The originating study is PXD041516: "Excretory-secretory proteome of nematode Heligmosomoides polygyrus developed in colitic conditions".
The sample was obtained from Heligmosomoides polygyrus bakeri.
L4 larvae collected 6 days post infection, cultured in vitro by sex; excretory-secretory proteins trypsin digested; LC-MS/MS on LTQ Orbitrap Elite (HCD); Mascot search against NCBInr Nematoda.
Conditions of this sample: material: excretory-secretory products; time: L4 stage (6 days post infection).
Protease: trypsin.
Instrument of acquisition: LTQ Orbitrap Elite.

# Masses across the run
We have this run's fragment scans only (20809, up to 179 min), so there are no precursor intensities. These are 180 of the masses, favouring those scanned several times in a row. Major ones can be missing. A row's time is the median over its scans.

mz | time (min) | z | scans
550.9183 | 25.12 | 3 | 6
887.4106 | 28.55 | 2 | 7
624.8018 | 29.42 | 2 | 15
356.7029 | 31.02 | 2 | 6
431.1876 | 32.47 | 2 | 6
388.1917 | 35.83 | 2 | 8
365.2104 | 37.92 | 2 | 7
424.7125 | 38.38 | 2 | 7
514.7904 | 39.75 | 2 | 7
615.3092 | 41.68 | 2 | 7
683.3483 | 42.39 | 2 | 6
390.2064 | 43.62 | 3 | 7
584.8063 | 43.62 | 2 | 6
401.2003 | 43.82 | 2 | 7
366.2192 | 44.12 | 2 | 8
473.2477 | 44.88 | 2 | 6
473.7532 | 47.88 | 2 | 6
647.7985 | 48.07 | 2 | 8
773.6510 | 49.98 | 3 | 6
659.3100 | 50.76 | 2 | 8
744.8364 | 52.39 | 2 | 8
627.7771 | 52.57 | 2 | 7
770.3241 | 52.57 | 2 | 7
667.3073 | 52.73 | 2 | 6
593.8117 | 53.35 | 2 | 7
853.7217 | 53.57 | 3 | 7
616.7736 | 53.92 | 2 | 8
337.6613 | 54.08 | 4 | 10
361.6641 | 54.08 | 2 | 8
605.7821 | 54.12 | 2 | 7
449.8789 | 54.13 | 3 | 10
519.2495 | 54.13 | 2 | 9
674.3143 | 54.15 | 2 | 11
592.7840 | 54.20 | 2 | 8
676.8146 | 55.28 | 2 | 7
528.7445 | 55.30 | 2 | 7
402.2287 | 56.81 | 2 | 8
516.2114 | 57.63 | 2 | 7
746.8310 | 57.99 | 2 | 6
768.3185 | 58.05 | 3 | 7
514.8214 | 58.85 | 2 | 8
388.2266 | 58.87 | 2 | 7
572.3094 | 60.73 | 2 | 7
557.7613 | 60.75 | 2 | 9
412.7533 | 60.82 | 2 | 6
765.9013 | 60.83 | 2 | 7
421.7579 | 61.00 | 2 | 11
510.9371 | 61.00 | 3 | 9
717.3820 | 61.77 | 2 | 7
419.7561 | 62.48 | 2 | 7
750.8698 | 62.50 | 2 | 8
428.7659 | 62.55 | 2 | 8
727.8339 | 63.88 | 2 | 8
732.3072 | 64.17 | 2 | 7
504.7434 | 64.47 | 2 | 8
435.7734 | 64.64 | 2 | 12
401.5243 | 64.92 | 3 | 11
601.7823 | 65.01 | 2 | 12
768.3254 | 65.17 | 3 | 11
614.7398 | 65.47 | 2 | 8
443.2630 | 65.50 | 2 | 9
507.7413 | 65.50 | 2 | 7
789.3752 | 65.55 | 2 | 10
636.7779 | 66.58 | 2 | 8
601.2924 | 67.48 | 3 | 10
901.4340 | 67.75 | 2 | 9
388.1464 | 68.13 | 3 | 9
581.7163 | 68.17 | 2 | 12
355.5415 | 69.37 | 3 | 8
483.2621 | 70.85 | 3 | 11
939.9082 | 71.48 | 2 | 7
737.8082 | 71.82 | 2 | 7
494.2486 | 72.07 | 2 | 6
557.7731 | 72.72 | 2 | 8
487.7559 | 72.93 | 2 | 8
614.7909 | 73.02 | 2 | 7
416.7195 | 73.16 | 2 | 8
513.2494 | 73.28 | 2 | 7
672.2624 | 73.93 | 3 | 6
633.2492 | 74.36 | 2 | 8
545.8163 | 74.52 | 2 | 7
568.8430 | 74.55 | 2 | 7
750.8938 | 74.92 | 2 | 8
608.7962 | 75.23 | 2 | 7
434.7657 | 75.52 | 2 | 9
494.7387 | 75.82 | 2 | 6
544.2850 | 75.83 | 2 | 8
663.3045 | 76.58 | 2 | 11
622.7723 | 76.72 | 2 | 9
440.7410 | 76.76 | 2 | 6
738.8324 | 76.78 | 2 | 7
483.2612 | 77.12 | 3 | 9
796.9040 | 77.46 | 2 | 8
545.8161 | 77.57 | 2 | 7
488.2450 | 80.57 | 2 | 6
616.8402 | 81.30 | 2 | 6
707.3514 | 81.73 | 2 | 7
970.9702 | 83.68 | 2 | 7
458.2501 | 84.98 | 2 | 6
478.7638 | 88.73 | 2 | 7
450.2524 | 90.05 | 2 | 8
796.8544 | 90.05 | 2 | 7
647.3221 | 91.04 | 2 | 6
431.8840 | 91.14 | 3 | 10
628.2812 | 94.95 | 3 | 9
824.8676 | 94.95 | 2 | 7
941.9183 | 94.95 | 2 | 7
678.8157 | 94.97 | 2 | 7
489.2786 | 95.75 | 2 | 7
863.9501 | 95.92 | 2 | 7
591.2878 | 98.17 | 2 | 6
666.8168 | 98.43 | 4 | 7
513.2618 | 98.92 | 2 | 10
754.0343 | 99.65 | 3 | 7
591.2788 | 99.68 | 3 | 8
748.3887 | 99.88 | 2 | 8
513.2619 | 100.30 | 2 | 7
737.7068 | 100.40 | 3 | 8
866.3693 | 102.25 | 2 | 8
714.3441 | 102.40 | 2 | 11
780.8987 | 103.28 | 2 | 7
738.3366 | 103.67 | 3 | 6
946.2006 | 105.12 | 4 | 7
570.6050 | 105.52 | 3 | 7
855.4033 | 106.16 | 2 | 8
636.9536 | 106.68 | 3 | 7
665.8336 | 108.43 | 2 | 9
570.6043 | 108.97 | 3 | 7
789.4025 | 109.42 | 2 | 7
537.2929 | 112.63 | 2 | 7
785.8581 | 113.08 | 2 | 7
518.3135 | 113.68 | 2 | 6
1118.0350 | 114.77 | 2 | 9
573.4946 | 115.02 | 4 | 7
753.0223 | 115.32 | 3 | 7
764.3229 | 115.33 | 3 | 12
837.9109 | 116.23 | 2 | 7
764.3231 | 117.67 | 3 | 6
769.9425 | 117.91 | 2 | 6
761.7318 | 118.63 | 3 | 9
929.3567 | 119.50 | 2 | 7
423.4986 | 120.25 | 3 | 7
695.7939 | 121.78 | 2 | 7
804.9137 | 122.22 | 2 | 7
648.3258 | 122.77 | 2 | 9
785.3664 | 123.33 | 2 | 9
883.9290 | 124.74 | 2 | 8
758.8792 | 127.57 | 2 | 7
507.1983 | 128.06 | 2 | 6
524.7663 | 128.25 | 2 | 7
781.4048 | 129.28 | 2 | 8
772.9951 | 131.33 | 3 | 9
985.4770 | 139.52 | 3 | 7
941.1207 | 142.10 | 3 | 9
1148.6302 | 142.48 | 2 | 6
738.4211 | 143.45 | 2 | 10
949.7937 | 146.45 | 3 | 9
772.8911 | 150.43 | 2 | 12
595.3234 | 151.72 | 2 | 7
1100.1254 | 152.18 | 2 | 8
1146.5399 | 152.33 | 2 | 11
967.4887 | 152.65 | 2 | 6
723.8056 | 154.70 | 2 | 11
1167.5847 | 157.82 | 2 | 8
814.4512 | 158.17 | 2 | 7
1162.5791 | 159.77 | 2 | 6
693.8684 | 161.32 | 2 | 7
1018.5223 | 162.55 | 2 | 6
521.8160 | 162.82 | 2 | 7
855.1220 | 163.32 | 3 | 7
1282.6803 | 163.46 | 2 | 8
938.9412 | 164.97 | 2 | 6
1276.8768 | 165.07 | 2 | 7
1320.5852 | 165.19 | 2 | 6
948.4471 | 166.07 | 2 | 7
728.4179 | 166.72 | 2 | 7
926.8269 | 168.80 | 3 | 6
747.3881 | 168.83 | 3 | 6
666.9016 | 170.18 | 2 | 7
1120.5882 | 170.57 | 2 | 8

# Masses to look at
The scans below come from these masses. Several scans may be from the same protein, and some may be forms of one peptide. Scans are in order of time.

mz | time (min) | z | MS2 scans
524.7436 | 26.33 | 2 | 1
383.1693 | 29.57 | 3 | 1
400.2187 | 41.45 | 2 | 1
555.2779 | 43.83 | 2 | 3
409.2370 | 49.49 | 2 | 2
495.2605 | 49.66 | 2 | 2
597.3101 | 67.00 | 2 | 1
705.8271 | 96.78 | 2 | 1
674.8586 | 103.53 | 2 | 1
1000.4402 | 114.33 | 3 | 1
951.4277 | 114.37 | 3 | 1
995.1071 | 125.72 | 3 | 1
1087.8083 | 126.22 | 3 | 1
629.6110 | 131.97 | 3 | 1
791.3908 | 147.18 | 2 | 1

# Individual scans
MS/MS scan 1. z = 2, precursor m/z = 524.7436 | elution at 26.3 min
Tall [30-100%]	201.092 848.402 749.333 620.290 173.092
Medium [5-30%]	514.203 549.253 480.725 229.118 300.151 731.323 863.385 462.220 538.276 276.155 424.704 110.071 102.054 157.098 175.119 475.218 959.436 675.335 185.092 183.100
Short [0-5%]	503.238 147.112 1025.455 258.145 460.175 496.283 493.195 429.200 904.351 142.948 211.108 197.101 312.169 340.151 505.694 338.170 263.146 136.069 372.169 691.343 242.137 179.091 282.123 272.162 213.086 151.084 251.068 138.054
Matched peaks:
| m/z | ion |
|---|---|
| 848.402 | y8 |
| 749.333 | y7 |
| 620.290 | y6 |
| 173.092 | a2 |
| 549.253 | y5 |
| 229.118 | EV internal |
| 731.323 | y7-H2O |
| 462.220 | y4 |
| 276.155 | y2 |
| 424.704 | y8^2+ |
| 102.054 | imm E |
| 959.436 | y9-H2O |
| 147.112 | y1 |
| 258.145 | y2-H2O |
| 429.200 | b4 |
| 211.108 | EV-H2O internal |
| 272.162 | a3 |
Sequence: AEVEASGEEK [very high, 99%]
From: Uncharacterized protein (HPBE_LOCUS4827, A0A3P7X966)

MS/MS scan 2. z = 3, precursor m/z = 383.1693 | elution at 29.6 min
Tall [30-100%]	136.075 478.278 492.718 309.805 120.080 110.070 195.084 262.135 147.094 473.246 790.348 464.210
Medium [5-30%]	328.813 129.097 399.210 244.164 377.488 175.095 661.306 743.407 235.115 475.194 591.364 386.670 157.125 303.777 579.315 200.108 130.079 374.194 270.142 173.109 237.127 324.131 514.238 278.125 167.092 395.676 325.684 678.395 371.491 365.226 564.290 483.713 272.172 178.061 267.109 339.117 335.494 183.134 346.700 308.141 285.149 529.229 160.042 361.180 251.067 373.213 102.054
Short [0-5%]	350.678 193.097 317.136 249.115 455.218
Matched peaks:
| m/z | ion |
|---|---|
| 136.075 | imm Y |
| 492.718 | y8^2+ |
| 309.805 | y7^3+ |
| 120.080 | imm F |
| 110.070 | imm H |
| 790.348 | y6 |
| 464.210 | y7^2+ |
| 328.813 | y8^3+ |
| 399.210 | y3 |
| 377.488 | prec-NH3^3+ |
| 661.306 | y5 |
| 386.670 | y6-H2O^2+ |
| 200.108 | y3^2+ |
| 324.131 | GHE internal |
| 514.238 | y4 |
| 395.676 | y6^2+ |
| 483.713 | y8-H2O^2+ |
| 102.054 | imm E |
| 193.097 | a2 |
Sequence: YGHEFDHSR [very high, 99%]
From: Thyroglobulin type-1 domain-containing protein (HPBE_LOCUS13706, A0A3P7ZBR9)

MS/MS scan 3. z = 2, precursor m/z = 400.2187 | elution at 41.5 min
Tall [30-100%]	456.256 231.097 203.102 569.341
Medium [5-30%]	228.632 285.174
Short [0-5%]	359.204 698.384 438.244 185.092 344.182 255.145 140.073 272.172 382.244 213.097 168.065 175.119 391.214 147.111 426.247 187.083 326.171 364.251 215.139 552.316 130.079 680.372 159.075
Matched peaks:
| m/z | ion |
|---|---|
| 456.256 | y4 |
| 228.632 | y4^2+ |
| 698.384 | y6 |
| 438.244 | y4-H2O |
| 185.092 | SP internal |
| 344.182 | b3 |
| 255.145 | y2-NH3 |
| 272.172 | y2 |
| 175.119 | y1 |
| 391.214 | prec-H2O^2+ |
| 326.171 | b3-H2O |
| 215.139 | b2 |
| 680.372 | y6-H2O |
Sequence: TLESPPR [moderate, 80%]; or TLEPSPR [very low, 15%]
Two adjacent residues could be the other way round.
From: Chromo domain-containing protein (HPBE_LOCUS557, A0A183F314), if the peptide is right

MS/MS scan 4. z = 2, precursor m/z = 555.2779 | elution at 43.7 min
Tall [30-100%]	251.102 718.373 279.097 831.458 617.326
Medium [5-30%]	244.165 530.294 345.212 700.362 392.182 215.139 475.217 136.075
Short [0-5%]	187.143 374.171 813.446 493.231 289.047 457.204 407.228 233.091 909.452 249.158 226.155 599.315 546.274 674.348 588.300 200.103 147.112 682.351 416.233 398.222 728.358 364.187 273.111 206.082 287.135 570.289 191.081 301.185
Matched peaks:
| m/z | ion |
|---|---|
| 251.102 | a2 |
| 718.373 | y7 |
| 279.097 | b2 |
| 831.458 | y8 |
| 617.326 | y6 |
| 244.165 | y2 |
| 530.294 | y5 |
| 345.212 | y3 |
| 700.362 | y7-H2O |
| 392.182 | b3 |
| 215.139 | IT internal |
| 475.217 | b4-H2O |
| 136.075 | imm Y |
| 187.143 | IT-CO internal |
| 374.171 | b3-H2O |
| 813.446 | y8-H2O |
| 493.231 | b4 |
| 407.228 | y8-H2O^2+ |
| 226.155 | y2-H2O |
| 599.315 | y6-H2O |
| 546.274 | prec-H2O^2+ |
| 147.112 | y1 |
| 416.233 | y8^2+ |
| 364.187 | a3 |
| 287.135 | GQT internal |
Sequence: DYITSGQTPK [very high, 99%]
From: Transthyretin-like family protein (HPBE_LOCUS26383, A0A183GUL4)

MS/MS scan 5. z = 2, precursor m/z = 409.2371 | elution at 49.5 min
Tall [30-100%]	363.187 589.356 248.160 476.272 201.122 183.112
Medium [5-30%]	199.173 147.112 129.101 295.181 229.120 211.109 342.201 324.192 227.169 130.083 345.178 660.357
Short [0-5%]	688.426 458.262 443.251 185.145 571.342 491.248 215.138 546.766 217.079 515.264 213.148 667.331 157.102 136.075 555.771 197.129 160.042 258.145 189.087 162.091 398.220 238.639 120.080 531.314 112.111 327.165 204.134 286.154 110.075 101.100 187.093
Matched peaks:
| m/z | ion |
|---|---|
| 363.187 | y3 |
| 589.356 | y5 |
| 248.160 | y2 |
| 476.272 | y4 |
| 201.122 | a2 |
| 147.112 | y1 |
| 129.101 | y1-H2O |
| 295.181 | y5^2+ |
| 229.120 | b2 |
| 211.109 | b2-H2O |
| 342.201 | b3 |
| 324.192 | b3-H2O |
| 345.178 | y3-H2O |
| 688.426 | y6 |
| 458.262 | y4-H2O |
| 443.251 | LIDT internal |
| 571.342 | y5-H2O |
| 238.639 | y4^2+ |
Sequence: EVLIDTK [very high, 99%]
From: Transthyretin-like family protein (HPBE_LOCUS26383, A0A183GUL4)

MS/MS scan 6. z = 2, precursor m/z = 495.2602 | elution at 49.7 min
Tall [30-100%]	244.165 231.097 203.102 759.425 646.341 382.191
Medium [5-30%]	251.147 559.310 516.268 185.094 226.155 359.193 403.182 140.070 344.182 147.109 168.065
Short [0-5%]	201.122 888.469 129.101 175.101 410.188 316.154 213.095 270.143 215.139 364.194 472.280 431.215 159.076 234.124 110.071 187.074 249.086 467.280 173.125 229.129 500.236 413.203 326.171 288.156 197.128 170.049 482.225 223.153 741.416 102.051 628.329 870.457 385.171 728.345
Matched peaks:
| m/z | ion |
|---|---|
| 244.165 | y2 |
| 231.097 | b2 |
| 203.102 | a2 |
| 759.425 | y7 |
| 646.341 | y6 |
| 559.310 | y5 |
| 226.155 | y2-H2O |
| 359.193 | y3 |
| 403.182 | SSID internal |
| 344.182 | b3 |
| 201.122 | IS internal |
| 888.469 | y8 |
| 129.101 | y1-H2O |
| 270.143 | ISS-H2O internal |
| 472.280 | y4 |
| 431.215 | b4 |
| 500.236 | b5-H2O |
| 413.203 | b4-H2O |
| 326.171 | b3-H2O |
| 288.156 | ISS internal |
| 741.416 | y7-H2O |
| 628.329 | y6-H2O |
| 870.457 | y8-H2O |
| 728.345 | b7-H2O |
Sequence: TEISSIDPK [very high, 99%]
From: Transthyretin-like family protein (HPBE_LOCUS26383, A0A183GUL4)

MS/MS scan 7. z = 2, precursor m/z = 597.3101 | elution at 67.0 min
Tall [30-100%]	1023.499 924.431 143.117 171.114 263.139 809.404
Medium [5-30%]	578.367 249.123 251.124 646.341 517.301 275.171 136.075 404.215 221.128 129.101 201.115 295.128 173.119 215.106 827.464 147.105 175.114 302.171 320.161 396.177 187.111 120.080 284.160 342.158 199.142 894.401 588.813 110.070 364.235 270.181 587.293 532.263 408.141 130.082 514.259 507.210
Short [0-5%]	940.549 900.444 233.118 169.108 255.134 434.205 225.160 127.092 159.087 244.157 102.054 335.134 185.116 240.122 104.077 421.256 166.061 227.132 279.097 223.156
Matched peaks:
| m/z | ion |
|---|---|
| 1023.499 | y9 |
| 924.431 | y8 |
| 143.117 | a2 |
| 171.114 | b2 |
| 809.404 | y7 |
| 646.341 | y6 |
| 517.301 | y5 |
| 275.171 | y3 |
| 136.075 | imm Y |
| 404.215 | y4 |
| 129.101 | y1-H2O |
| 270.181 | b3 |
| 408.141 | DYE internal |
| 507.210 | VDYE internal |
| 102.054 | imm E |
| 279.097 | DY internal |
Sequence: AVVDYEIEGAK [high, 90%]
From: Rep_fac-A_C domain-containing protein (HPBE_LOCUS5823, A0A183FGM4)

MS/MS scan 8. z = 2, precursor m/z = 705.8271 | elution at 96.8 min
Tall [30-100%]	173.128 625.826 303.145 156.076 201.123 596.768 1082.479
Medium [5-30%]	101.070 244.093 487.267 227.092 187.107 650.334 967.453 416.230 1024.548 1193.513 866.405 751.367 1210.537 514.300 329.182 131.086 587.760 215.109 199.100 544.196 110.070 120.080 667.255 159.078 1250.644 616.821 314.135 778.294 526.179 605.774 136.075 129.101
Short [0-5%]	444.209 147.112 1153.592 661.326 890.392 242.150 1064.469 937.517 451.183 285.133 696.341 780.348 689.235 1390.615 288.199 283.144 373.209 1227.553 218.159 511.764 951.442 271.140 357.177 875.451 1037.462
Matched peaks:
| m/z | ion |
|---|---|
| 173.128 | a2 |
| 303.145 | y2 |
| 156.076 | y1 |
| 201.123 | b2 |
| 596.768 | y10-H2O^2+ |
| 1082.479 | y9 |
| 101.070 | imm Q |
| 244.093 | QD internal |
| 487.267 | y4 |
| 650.334 | y5 |
| 967.453 | y8 |
| 416.230 | y3 |
| 1193.513 | y10-NH3 |
| 866.405 | y7 |
| 1210.537 | y10 |
| 329.182 | b3 |
| 110.070 | imm H |
| 120.080 | imm F |
| 605.774 | y10^2+ |
| 136.075 | imm Y |
| 444.209 | b4 |
| 242.150 | LQ internal |
| 1064.469 | y9-H2O |
| 451.183 | DTYA internal |
| 285.133 | y2-H2O |
| 357.177 | LQD internal |
Sequence: SLQDTDTYAIFH [very high, 99%]
From: Sushi domain-containing protein (HPBE_LOCUS4313, A0A183FDI6)

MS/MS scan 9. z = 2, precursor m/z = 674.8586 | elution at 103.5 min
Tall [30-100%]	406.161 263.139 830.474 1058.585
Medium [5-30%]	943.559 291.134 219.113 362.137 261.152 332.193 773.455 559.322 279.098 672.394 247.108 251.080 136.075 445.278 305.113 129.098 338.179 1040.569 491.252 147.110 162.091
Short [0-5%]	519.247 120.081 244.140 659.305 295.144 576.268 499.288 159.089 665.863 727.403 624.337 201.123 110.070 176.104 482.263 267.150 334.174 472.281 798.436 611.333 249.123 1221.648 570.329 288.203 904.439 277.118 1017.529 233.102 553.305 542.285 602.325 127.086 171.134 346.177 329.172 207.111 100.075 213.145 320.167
Matched peaks:
| m/z | ion |
|---|---|
| 406.161 | b3 |
| 263.139 | a2 |
| 830.474 | y8 |
| 1058.585 | y10 |
| 943.559 | y9 |
| 291.134 | b2 |
| 261.152 | y2 |
| 332.193 | y3 |
| 773.455 | y7 |
| 559.322 | y5 |
| 279.098 | YD internal |
| 136.075 | imm Y |
| 445.278 | y4 |
| 1040.569 | y10-H2O |
| 491.252 | a4 |
| 519.247 | b4 |
| 659.305 | b6-H2O |
| 576.268 | b5 |
| 665.863 | prec-H2O^2+ |
| 472.281 | y9^2+ |
| 611.333 | y11^2+ |
| 1221.648 | y11 |
| 904.439 | b8 |
| 1017.529 | b9 |
| 602.325 | y11-H2O^2+ |
| 100.075 | a1 |
Sequence: (+26)-TYDIGTLNLANK [moderate, 75%]; or other [very low, 25%]
From: Transthyretin-like family protein (HPBE_LOCUS26383, A0A183GUL4), if the peptide is right

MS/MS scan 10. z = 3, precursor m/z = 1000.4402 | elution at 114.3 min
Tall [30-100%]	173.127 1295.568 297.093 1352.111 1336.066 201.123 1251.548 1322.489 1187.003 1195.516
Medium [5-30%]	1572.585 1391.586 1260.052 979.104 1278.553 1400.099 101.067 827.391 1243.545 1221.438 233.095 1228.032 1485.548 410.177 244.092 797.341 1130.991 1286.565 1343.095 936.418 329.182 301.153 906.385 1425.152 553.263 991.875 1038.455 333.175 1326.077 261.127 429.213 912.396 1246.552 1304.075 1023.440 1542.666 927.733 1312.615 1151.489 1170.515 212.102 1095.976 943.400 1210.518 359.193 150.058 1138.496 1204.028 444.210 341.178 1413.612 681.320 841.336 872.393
Compared with scan 8, this peptide measures about 1588.66 Da heavier. The peaks in common include scan 8's b2, b3 and b4. Shifted by that mass, divided by the ion's charge: scan 8's y10^2+ to 1400.099 (y26^2+ here).
Matched peaks:
| m/z | ion |
|---|---|
| 173.127 | a2 |
| 1295.568 | b25^2+ |
| 297.093 | y2 |
| 1352.111 | b26^2+ |
| 1336.066 | y25^2+ |
| 201.123 | b2 |
| 1251.548 | b24-NH3^2+ |
| 1391.586 | y26-NH3^2+ |
| 1260.052 | b24^2+ |
| 979.104 | prec-CH4SO^3+ |
| 1278.553 | y24^2+ |
| 1400.099 | y26^2+ |
| 233.095 | y2-CH4SO |
| 1228.032 | y23^2+ |
| 410.177 | y3 |
| 244.092 | QD internal |
| 1286.565 | b25-H2O^2+ |
| 1343.095 | b26-H2O^2+ |
| 936.418 | y9 |
| 329.182 | b3 |
| 906.385 | b8-H2O |
| 1038.455 | y20^2+ |
| 261.127 | LM(ox) internal |
| 1246.552 | y24-CH4SO^2+ |
| 1304.075 | y25-CH4SO^2+ |
| 1023.440 | b19-H2O^2+ |
| 1170.515 | y22^2+ |
| 1210.518 | b23^2+ |
| 150.058 | y1 |
| 1138.496 | b21^2+ |
| 444.210 | b4 |
Sequence: SLQDTDTYAIFHSSGTDSHPDGSVALM(ox)M [moderate, 70%]; or SLQDTDTYAIFHSSGTDSHPDGSVALMM(ox) [very low, 20%]
The doubt is over which residue is modified.
From: Sushi domain-containing protein (HPBE_LOCUS4313, A0A183FDI6)

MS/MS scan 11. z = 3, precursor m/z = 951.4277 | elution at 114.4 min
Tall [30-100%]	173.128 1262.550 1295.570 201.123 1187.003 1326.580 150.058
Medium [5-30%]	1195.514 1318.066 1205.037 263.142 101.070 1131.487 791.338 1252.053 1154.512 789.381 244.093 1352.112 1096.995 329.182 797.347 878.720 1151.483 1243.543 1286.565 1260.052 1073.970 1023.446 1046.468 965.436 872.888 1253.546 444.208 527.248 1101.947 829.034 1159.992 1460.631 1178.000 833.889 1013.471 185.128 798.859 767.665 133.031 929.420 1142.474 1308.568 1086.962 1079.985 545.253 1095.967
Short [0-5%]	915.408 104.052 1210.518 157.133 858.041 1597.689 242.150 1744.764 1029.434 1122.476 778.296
Relative to scan 8, the neutral mass is about 1441.62 Da heavier. Shared peaks include scan 8's b2, b3 and b4. Moved by the same mass, divided by the ion's charge: scan 8's y1 to 1597.689 (y16 here), y2 to 1744.764 (y17 here), y10^2+ to 1326.580 (y25^2+ here).
Matched peaks:
| m/z | ion |
|---|---|
| 173.128 | a2 |
| 1262.550 | y24^2+ |
| 1295.570 | b25^2+ |
| 201.123 | b2 |
| 1326.580 | y25^2+ |
| 150.058 | y1 |
| 1318.066 | y25-NH3^2+ |
| 1205.037 | y23^2+ |
| 263.142 | y2 |
| 101.070 | imm Q |
| 1154.512 | y22^2+ |
| 789.381 | y8 |
| 244.093 | QD internal |
| 1352.112 | b26^2+ |
| 1096.995 | y21^2+ |
| 329.182 | b3 |
| 1286.565 | y13 |
| 1260.052 | b24^2+ |
| 1023.446 | b19-H2O^2+ |
| 1046.468 | y20^2+ |
| 872.888 | y17^2+ |
| 1253.546 | y24-H2O^2+ |
| 444.208 | b4 |
| 527.248 | b5-H2O |
| 1460.631 | y15 |
| 1013.471 | y10 |
| 185.128 | AI internal |
| 929.420 | y18^2+ |
| 545.253 | b5 |
| 104.052 | imm M |
| 1210.518 | b23^2+ |
| 157.133 | AI-CO internal |
| 1597.689 | y16 |
| 242.150 | LQ internal |
| 1744.764 | y17 |
Sequence: SLQDTDTYAIFHSSGTDSHPDGSVALM [very high, 99%]
From: Sushi domain-containing protein (HPBE_LOCUS4313, A0A183FDI6)

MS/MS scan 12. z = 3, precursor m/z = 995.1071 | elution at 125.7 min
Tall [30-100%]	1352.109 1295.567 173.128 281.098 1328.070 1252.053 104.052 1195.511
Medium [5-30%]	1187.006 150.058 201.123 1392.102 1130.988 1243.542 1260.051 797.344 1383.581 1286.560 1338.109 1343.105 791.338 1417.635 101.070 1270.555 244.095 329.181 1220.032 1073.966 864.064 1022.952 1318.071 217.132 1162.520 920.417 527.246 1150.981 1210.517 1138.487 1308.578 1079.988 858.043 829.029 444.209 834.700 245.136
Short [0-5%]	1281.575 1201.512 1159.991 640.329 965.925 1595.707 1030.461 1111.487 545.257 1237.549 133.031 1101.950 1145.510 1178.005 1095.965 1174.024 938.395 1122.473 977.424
Relative to scan 11, the neutral mass is about 131.04 Da heavier. Recurring here: that scan's b3, b4, b5, b23^2+, b24^2+, b25^2+, b26^2+ and y1. Moved by the same mass, divided by the ion's charge: scan 11's y8 to 920.417 (y9 here), y17^2+ to 938.395 (y18^2+ here), y21^2+ to 1162.520 (y22^2+ here), y22^2+ to 1220.032 (y23^2+ here), y23^2+ to 1270.555 (y24^2+ here).
Matched peaks:
| m/z | ion |
|---|---|
| 1352.109 | b26^2+ |
| 1295.567 | b25^2+ |
| 173.128 | a2 |
| 281.098 | y2 |
| 1328.070 | y25^2+ |
| 104.052 | imm M |
| 150.058 | y1 |
| 201.123 | b2 |
| 1392.102 | y26^2+ |
| 1260.051 | b24^2+ |
| 1383.581 | y26-NH3^2+ |
| 1286.560 | b25-H2O^2+ |
| 1343.105 | b26-H2O^2+ |
| 101.070 | imm Q |
| 1270.555 | y24^2+ |
| 329.181 | b3 |
| 1220.032 | y23^2+ |
| 1162.520 | y22^2+ |
| 920.417 | y9 |
| 527.246 | b5-H2O |
| 1210.517 | b23^2+ |
| 1138.487 | b21^2+ |
| 444.209 | b4 |
| 1201.512 | b23-H2O^2+ |
| 1030.461 | y20^2+ |
| 545.257 | b5 |
| 938.395 | y18^2+ |
| 977.424 | b9-H2O |
Sequence: SLQDTDTYAIFHSSGTDSHPDGSVALMM [very high, 99%]
From: Sushi domain-containing protein (HPBE_LOCUS4313, A0A183FDI6)

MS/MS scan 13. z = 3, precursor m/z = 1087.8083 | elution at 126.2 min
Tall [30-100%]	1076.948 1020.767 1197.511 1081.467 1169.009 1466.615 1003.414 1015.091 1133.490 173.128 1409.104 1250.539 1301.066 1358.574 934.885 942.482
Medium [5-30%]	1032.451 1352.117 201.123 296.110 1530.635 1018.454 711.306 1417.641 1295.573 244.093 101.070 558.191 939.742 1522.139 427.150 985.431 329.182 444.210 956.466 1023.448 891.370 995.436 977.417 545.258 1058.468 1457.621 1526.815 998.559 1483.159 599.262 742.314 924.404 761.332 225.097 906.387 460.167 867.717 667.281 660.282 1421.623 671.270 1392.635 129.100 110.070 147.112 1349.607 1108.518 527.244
Matched peaks:
| m/z | ion |
|---|---|
| 1076.948 | y20^2+ |
| 1020.767 | y28^3+ |
| 1197.511 | y11 |
| 1081.467 | prec-H2O^3+ |
| 1169.009 | y22^2+ |
| 1466.615 | y27^2+ |
| 1003.414 | y19^2+ |
| 1133.490 | y21^2+ |
| 173.128 | a2 |
| 1409.104 | y26^2+ |
| 1250.539 | y23^2+ |
| 1301.066 | y24^2+ |
| 1358.574 | y25^2+ |
| 934.885 | y18^2+ |
| 1032.451 | b19^2+ |
| 1352.117 | b26^2+ |
| 201.123 | b2 |
| 296.110 | y2 |
| 1530.635 | y28^2+ |
| 711.306 | y13^2+ |
| 1417.641 | b27^2+ |
| 1295.573 | b25^2+ |
| 244.093 | QD internal |
| 101.070 | imm Q |
| 558.191 | y4 |
| 1522.139 | y28-NH3^2+ |
| 427.150 | y3 |
| 985.431 | y9 |
| 329.182 | b3 |
| 444.210 | b4 |
| 1023.448 | b19-H2O^2+ |
| 891.370 | y17^2+ |
| 995.436 | b9 |
| 977.417 | b9-H2O |
| 545.258 | b5 |
| 1058.468 | y29^3+ |
| 1457.621 | y27-H2O^2+ |
| 1483.159 | b28^2+ |
| 599.262 | y11^2+ |
| 742.314 | y6 |
| 924.404 | b8 |
| 761.332 | b7 |
| 225.097 | HS internal |
| 906.387 | b8-H2O |
| 460.167 | QDTD internal |
| 660.282 | b6 |
| 671.270 | y5 |
| 1392.635 | b12 |
| 110.070 | imm H |
| 147.112 | y1 |
| 1108.518 | b10 |
| 527.244 | b5-H2O |
Sequence: SLQDTDTYAIFHSSGTDSHPDGSVALMMC(mmts)K as its M+1 isotope [very high, 99%]
From: Sushi domain-containing protein (HPBE_LOCUS4313, A0A183FDI6)

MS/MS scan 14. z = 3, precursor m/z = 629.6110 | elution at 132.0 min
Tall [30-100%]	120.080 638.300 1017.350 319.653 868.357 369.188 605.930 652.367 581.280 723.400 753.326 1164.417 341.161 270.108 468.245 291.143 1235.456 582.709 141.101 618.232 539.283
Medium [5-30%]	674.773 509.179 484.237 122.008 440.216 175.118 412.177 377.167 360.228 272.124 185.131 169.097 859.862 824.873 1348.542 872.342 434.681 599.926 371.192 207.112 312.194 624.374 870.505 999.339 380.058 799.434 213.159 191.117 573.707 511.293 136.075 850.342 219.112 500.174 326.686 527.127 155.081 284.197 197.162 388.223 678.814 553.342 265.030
Matched peaks:
| m/z | ion |
|---|---|
| 120.080 | imm F |
| 638.300 | y6 |
| 1017.350 | y9 |
| 319.653 | y6^2+ |
| 868.357 | y8 |
| 605.930 | y17^3+ |
| 652.367 | b7 |
| 581.280 | y5 |
| 723.400 | b8 |
| 753.326 | y7 |
| 1164.417 | y10 |
| 270.108 | PGD internal |
| 468.245 | PGDVV internal |
| 291.143 | y5^2+ |
| 1235.456 | y11 |
| 582.709 | y10^2+ |
| 141.101 | a2 |
| 618.232 | y11^2+ |
| 539.283 | b6 |
| 674.773 | y12^2+ |
| 509.179 | y9^2+ |
| 440.216 | b5 |
| 175.118 | y1 |
| 377.167 | y7^2+ |
| 272.124 | GDV internal |
| 169.097 | b2 |
| 859.862 | y16^2+ |
| 1348.542 | y12 |
| 434.681 | y8^2+ |
| 371.192 | GDVV internal |
| 624.374 | a7 |
| 999.339 | y9-H2O |
| 380.058 | C(mmts)DD internal |
| 213.159 | VL internal |
| 191.117 | AF-CO internal |
| 573.707 | y10-H2O^2+ |
| 850.342 | y8-H2O |
| 219.112 | AF internal |
| 500.174 | y9-H2O^2+ |
| 527.127 | FC(mmts)DD internal |
| 155.081 | PG internal |
| 284.197 | VLA internal |
| 265.030 | C(mmts)D internal |
Sequence: APGDVVLAFC(mmts)DDGPDGHR [very high, 99%]
From: Sushi domain-containing protein (HPBE_LOCUS17915, A0A183G7X1)

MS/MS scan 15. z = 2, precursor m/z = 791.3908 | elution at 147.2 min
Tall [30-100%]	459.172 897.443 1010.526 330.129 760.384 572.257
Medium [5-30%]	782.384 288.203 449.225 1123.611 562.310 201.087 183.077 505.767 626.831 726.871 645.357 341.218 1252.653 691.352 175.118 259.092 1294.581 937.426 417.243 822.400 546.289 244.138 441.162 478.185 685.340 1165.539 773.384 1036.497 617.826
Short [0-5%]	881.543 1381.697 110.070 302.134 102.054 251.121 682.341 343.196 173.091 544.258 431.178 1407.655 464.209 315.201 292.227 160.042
Matched peaks: -
Sequence: unidentified

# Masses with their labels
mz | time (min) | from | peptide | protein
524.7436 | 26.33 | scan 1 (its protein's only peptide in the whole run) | AEVEASGEEK | Uncharacterized protein (A0A3P7X966) (rests on one peptide)
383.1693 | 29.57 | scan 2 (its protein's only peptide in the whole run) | YGHEFDHSR | Thyroglobulin type-1 domain-containing protein (A0A3P7ZBR9) (rests on one peptide)
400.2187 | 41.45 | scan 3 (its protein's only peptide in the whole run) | TLESPPR (uncertain) | Chromo domain-containing protein (A0A183F314), if the peptide is right (rests on one peptide)
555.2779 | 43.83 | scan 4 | DYITSGQTPK | Transthyretin-like family protein (A0A183GUL4)
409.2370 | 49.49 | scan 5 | EVLIDTK | Transthyretin-like family protein (A0A183GUL4)
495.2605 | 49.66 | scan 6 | TEISSIDPK | Transthyretin-like family protein (A0A183GUL4)
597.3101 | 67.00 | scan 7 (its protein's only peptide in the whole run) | AVVDYEIEGAK | Rep_fac-A_C domain-containing protein (A0A183FGM4) (rests on one peptide)
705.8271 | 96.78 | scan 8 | SLQDTDTYAIFH | Sushi domain-containing protein (A0A183FDI6)
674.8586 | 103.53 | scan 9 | (+26)-TYDIGTLNLANK (uncertain) | Transthyretin-like family protein (A0A183GUL4), if the peptide is right
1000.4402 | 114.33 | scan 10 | SLQDTDTYAIFHSSGTDSHPDGSVALM(ox)M (site uncertain) | Sushi domain-containing protein (A0A183FDI6)
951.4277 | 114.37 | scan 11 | SLQDTDTYAIFHSSGTDSHPDGSVALM | Sushi domain-containing protein (A0A183FDI6)
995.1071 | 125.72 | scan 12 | SLQDTDTYAIFHSSGTDSHPDGSVALMM | Sushi domain-containing protein (A0A183FDI6)
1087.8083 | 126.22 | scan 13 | SLQDTDTYAIFHSSGTDSHPDGSVALMMC(mmts)K as its M+1 isotope | Sushi domain-containing protein (A0A183FDI6)
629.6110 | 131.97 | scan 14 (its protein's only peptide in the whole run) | APGDVVLAFC(mmts)DDGPDGHR | Sushi domain-containing protein (A0A183G7X1) (rests on one peptide)
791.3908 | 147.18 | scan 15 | unknown | -

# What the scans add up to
- Scans 4, 5 and 6: 3 peptides of Transthyretin-like family protein (HPBE_LOCUS26383, A0A183GUL4). These scans cover residues 75-81, 100-108 and 132-141 of its 164 residues. Scan 9 may belong here too.
- Scans 8, 10, 11, 12 and 13: 4 peptides of Sushi domain-containing protein (HPBE_LOCUS4313, A0A183FDI6). These scans cover residues 25-54 of its 156 residues.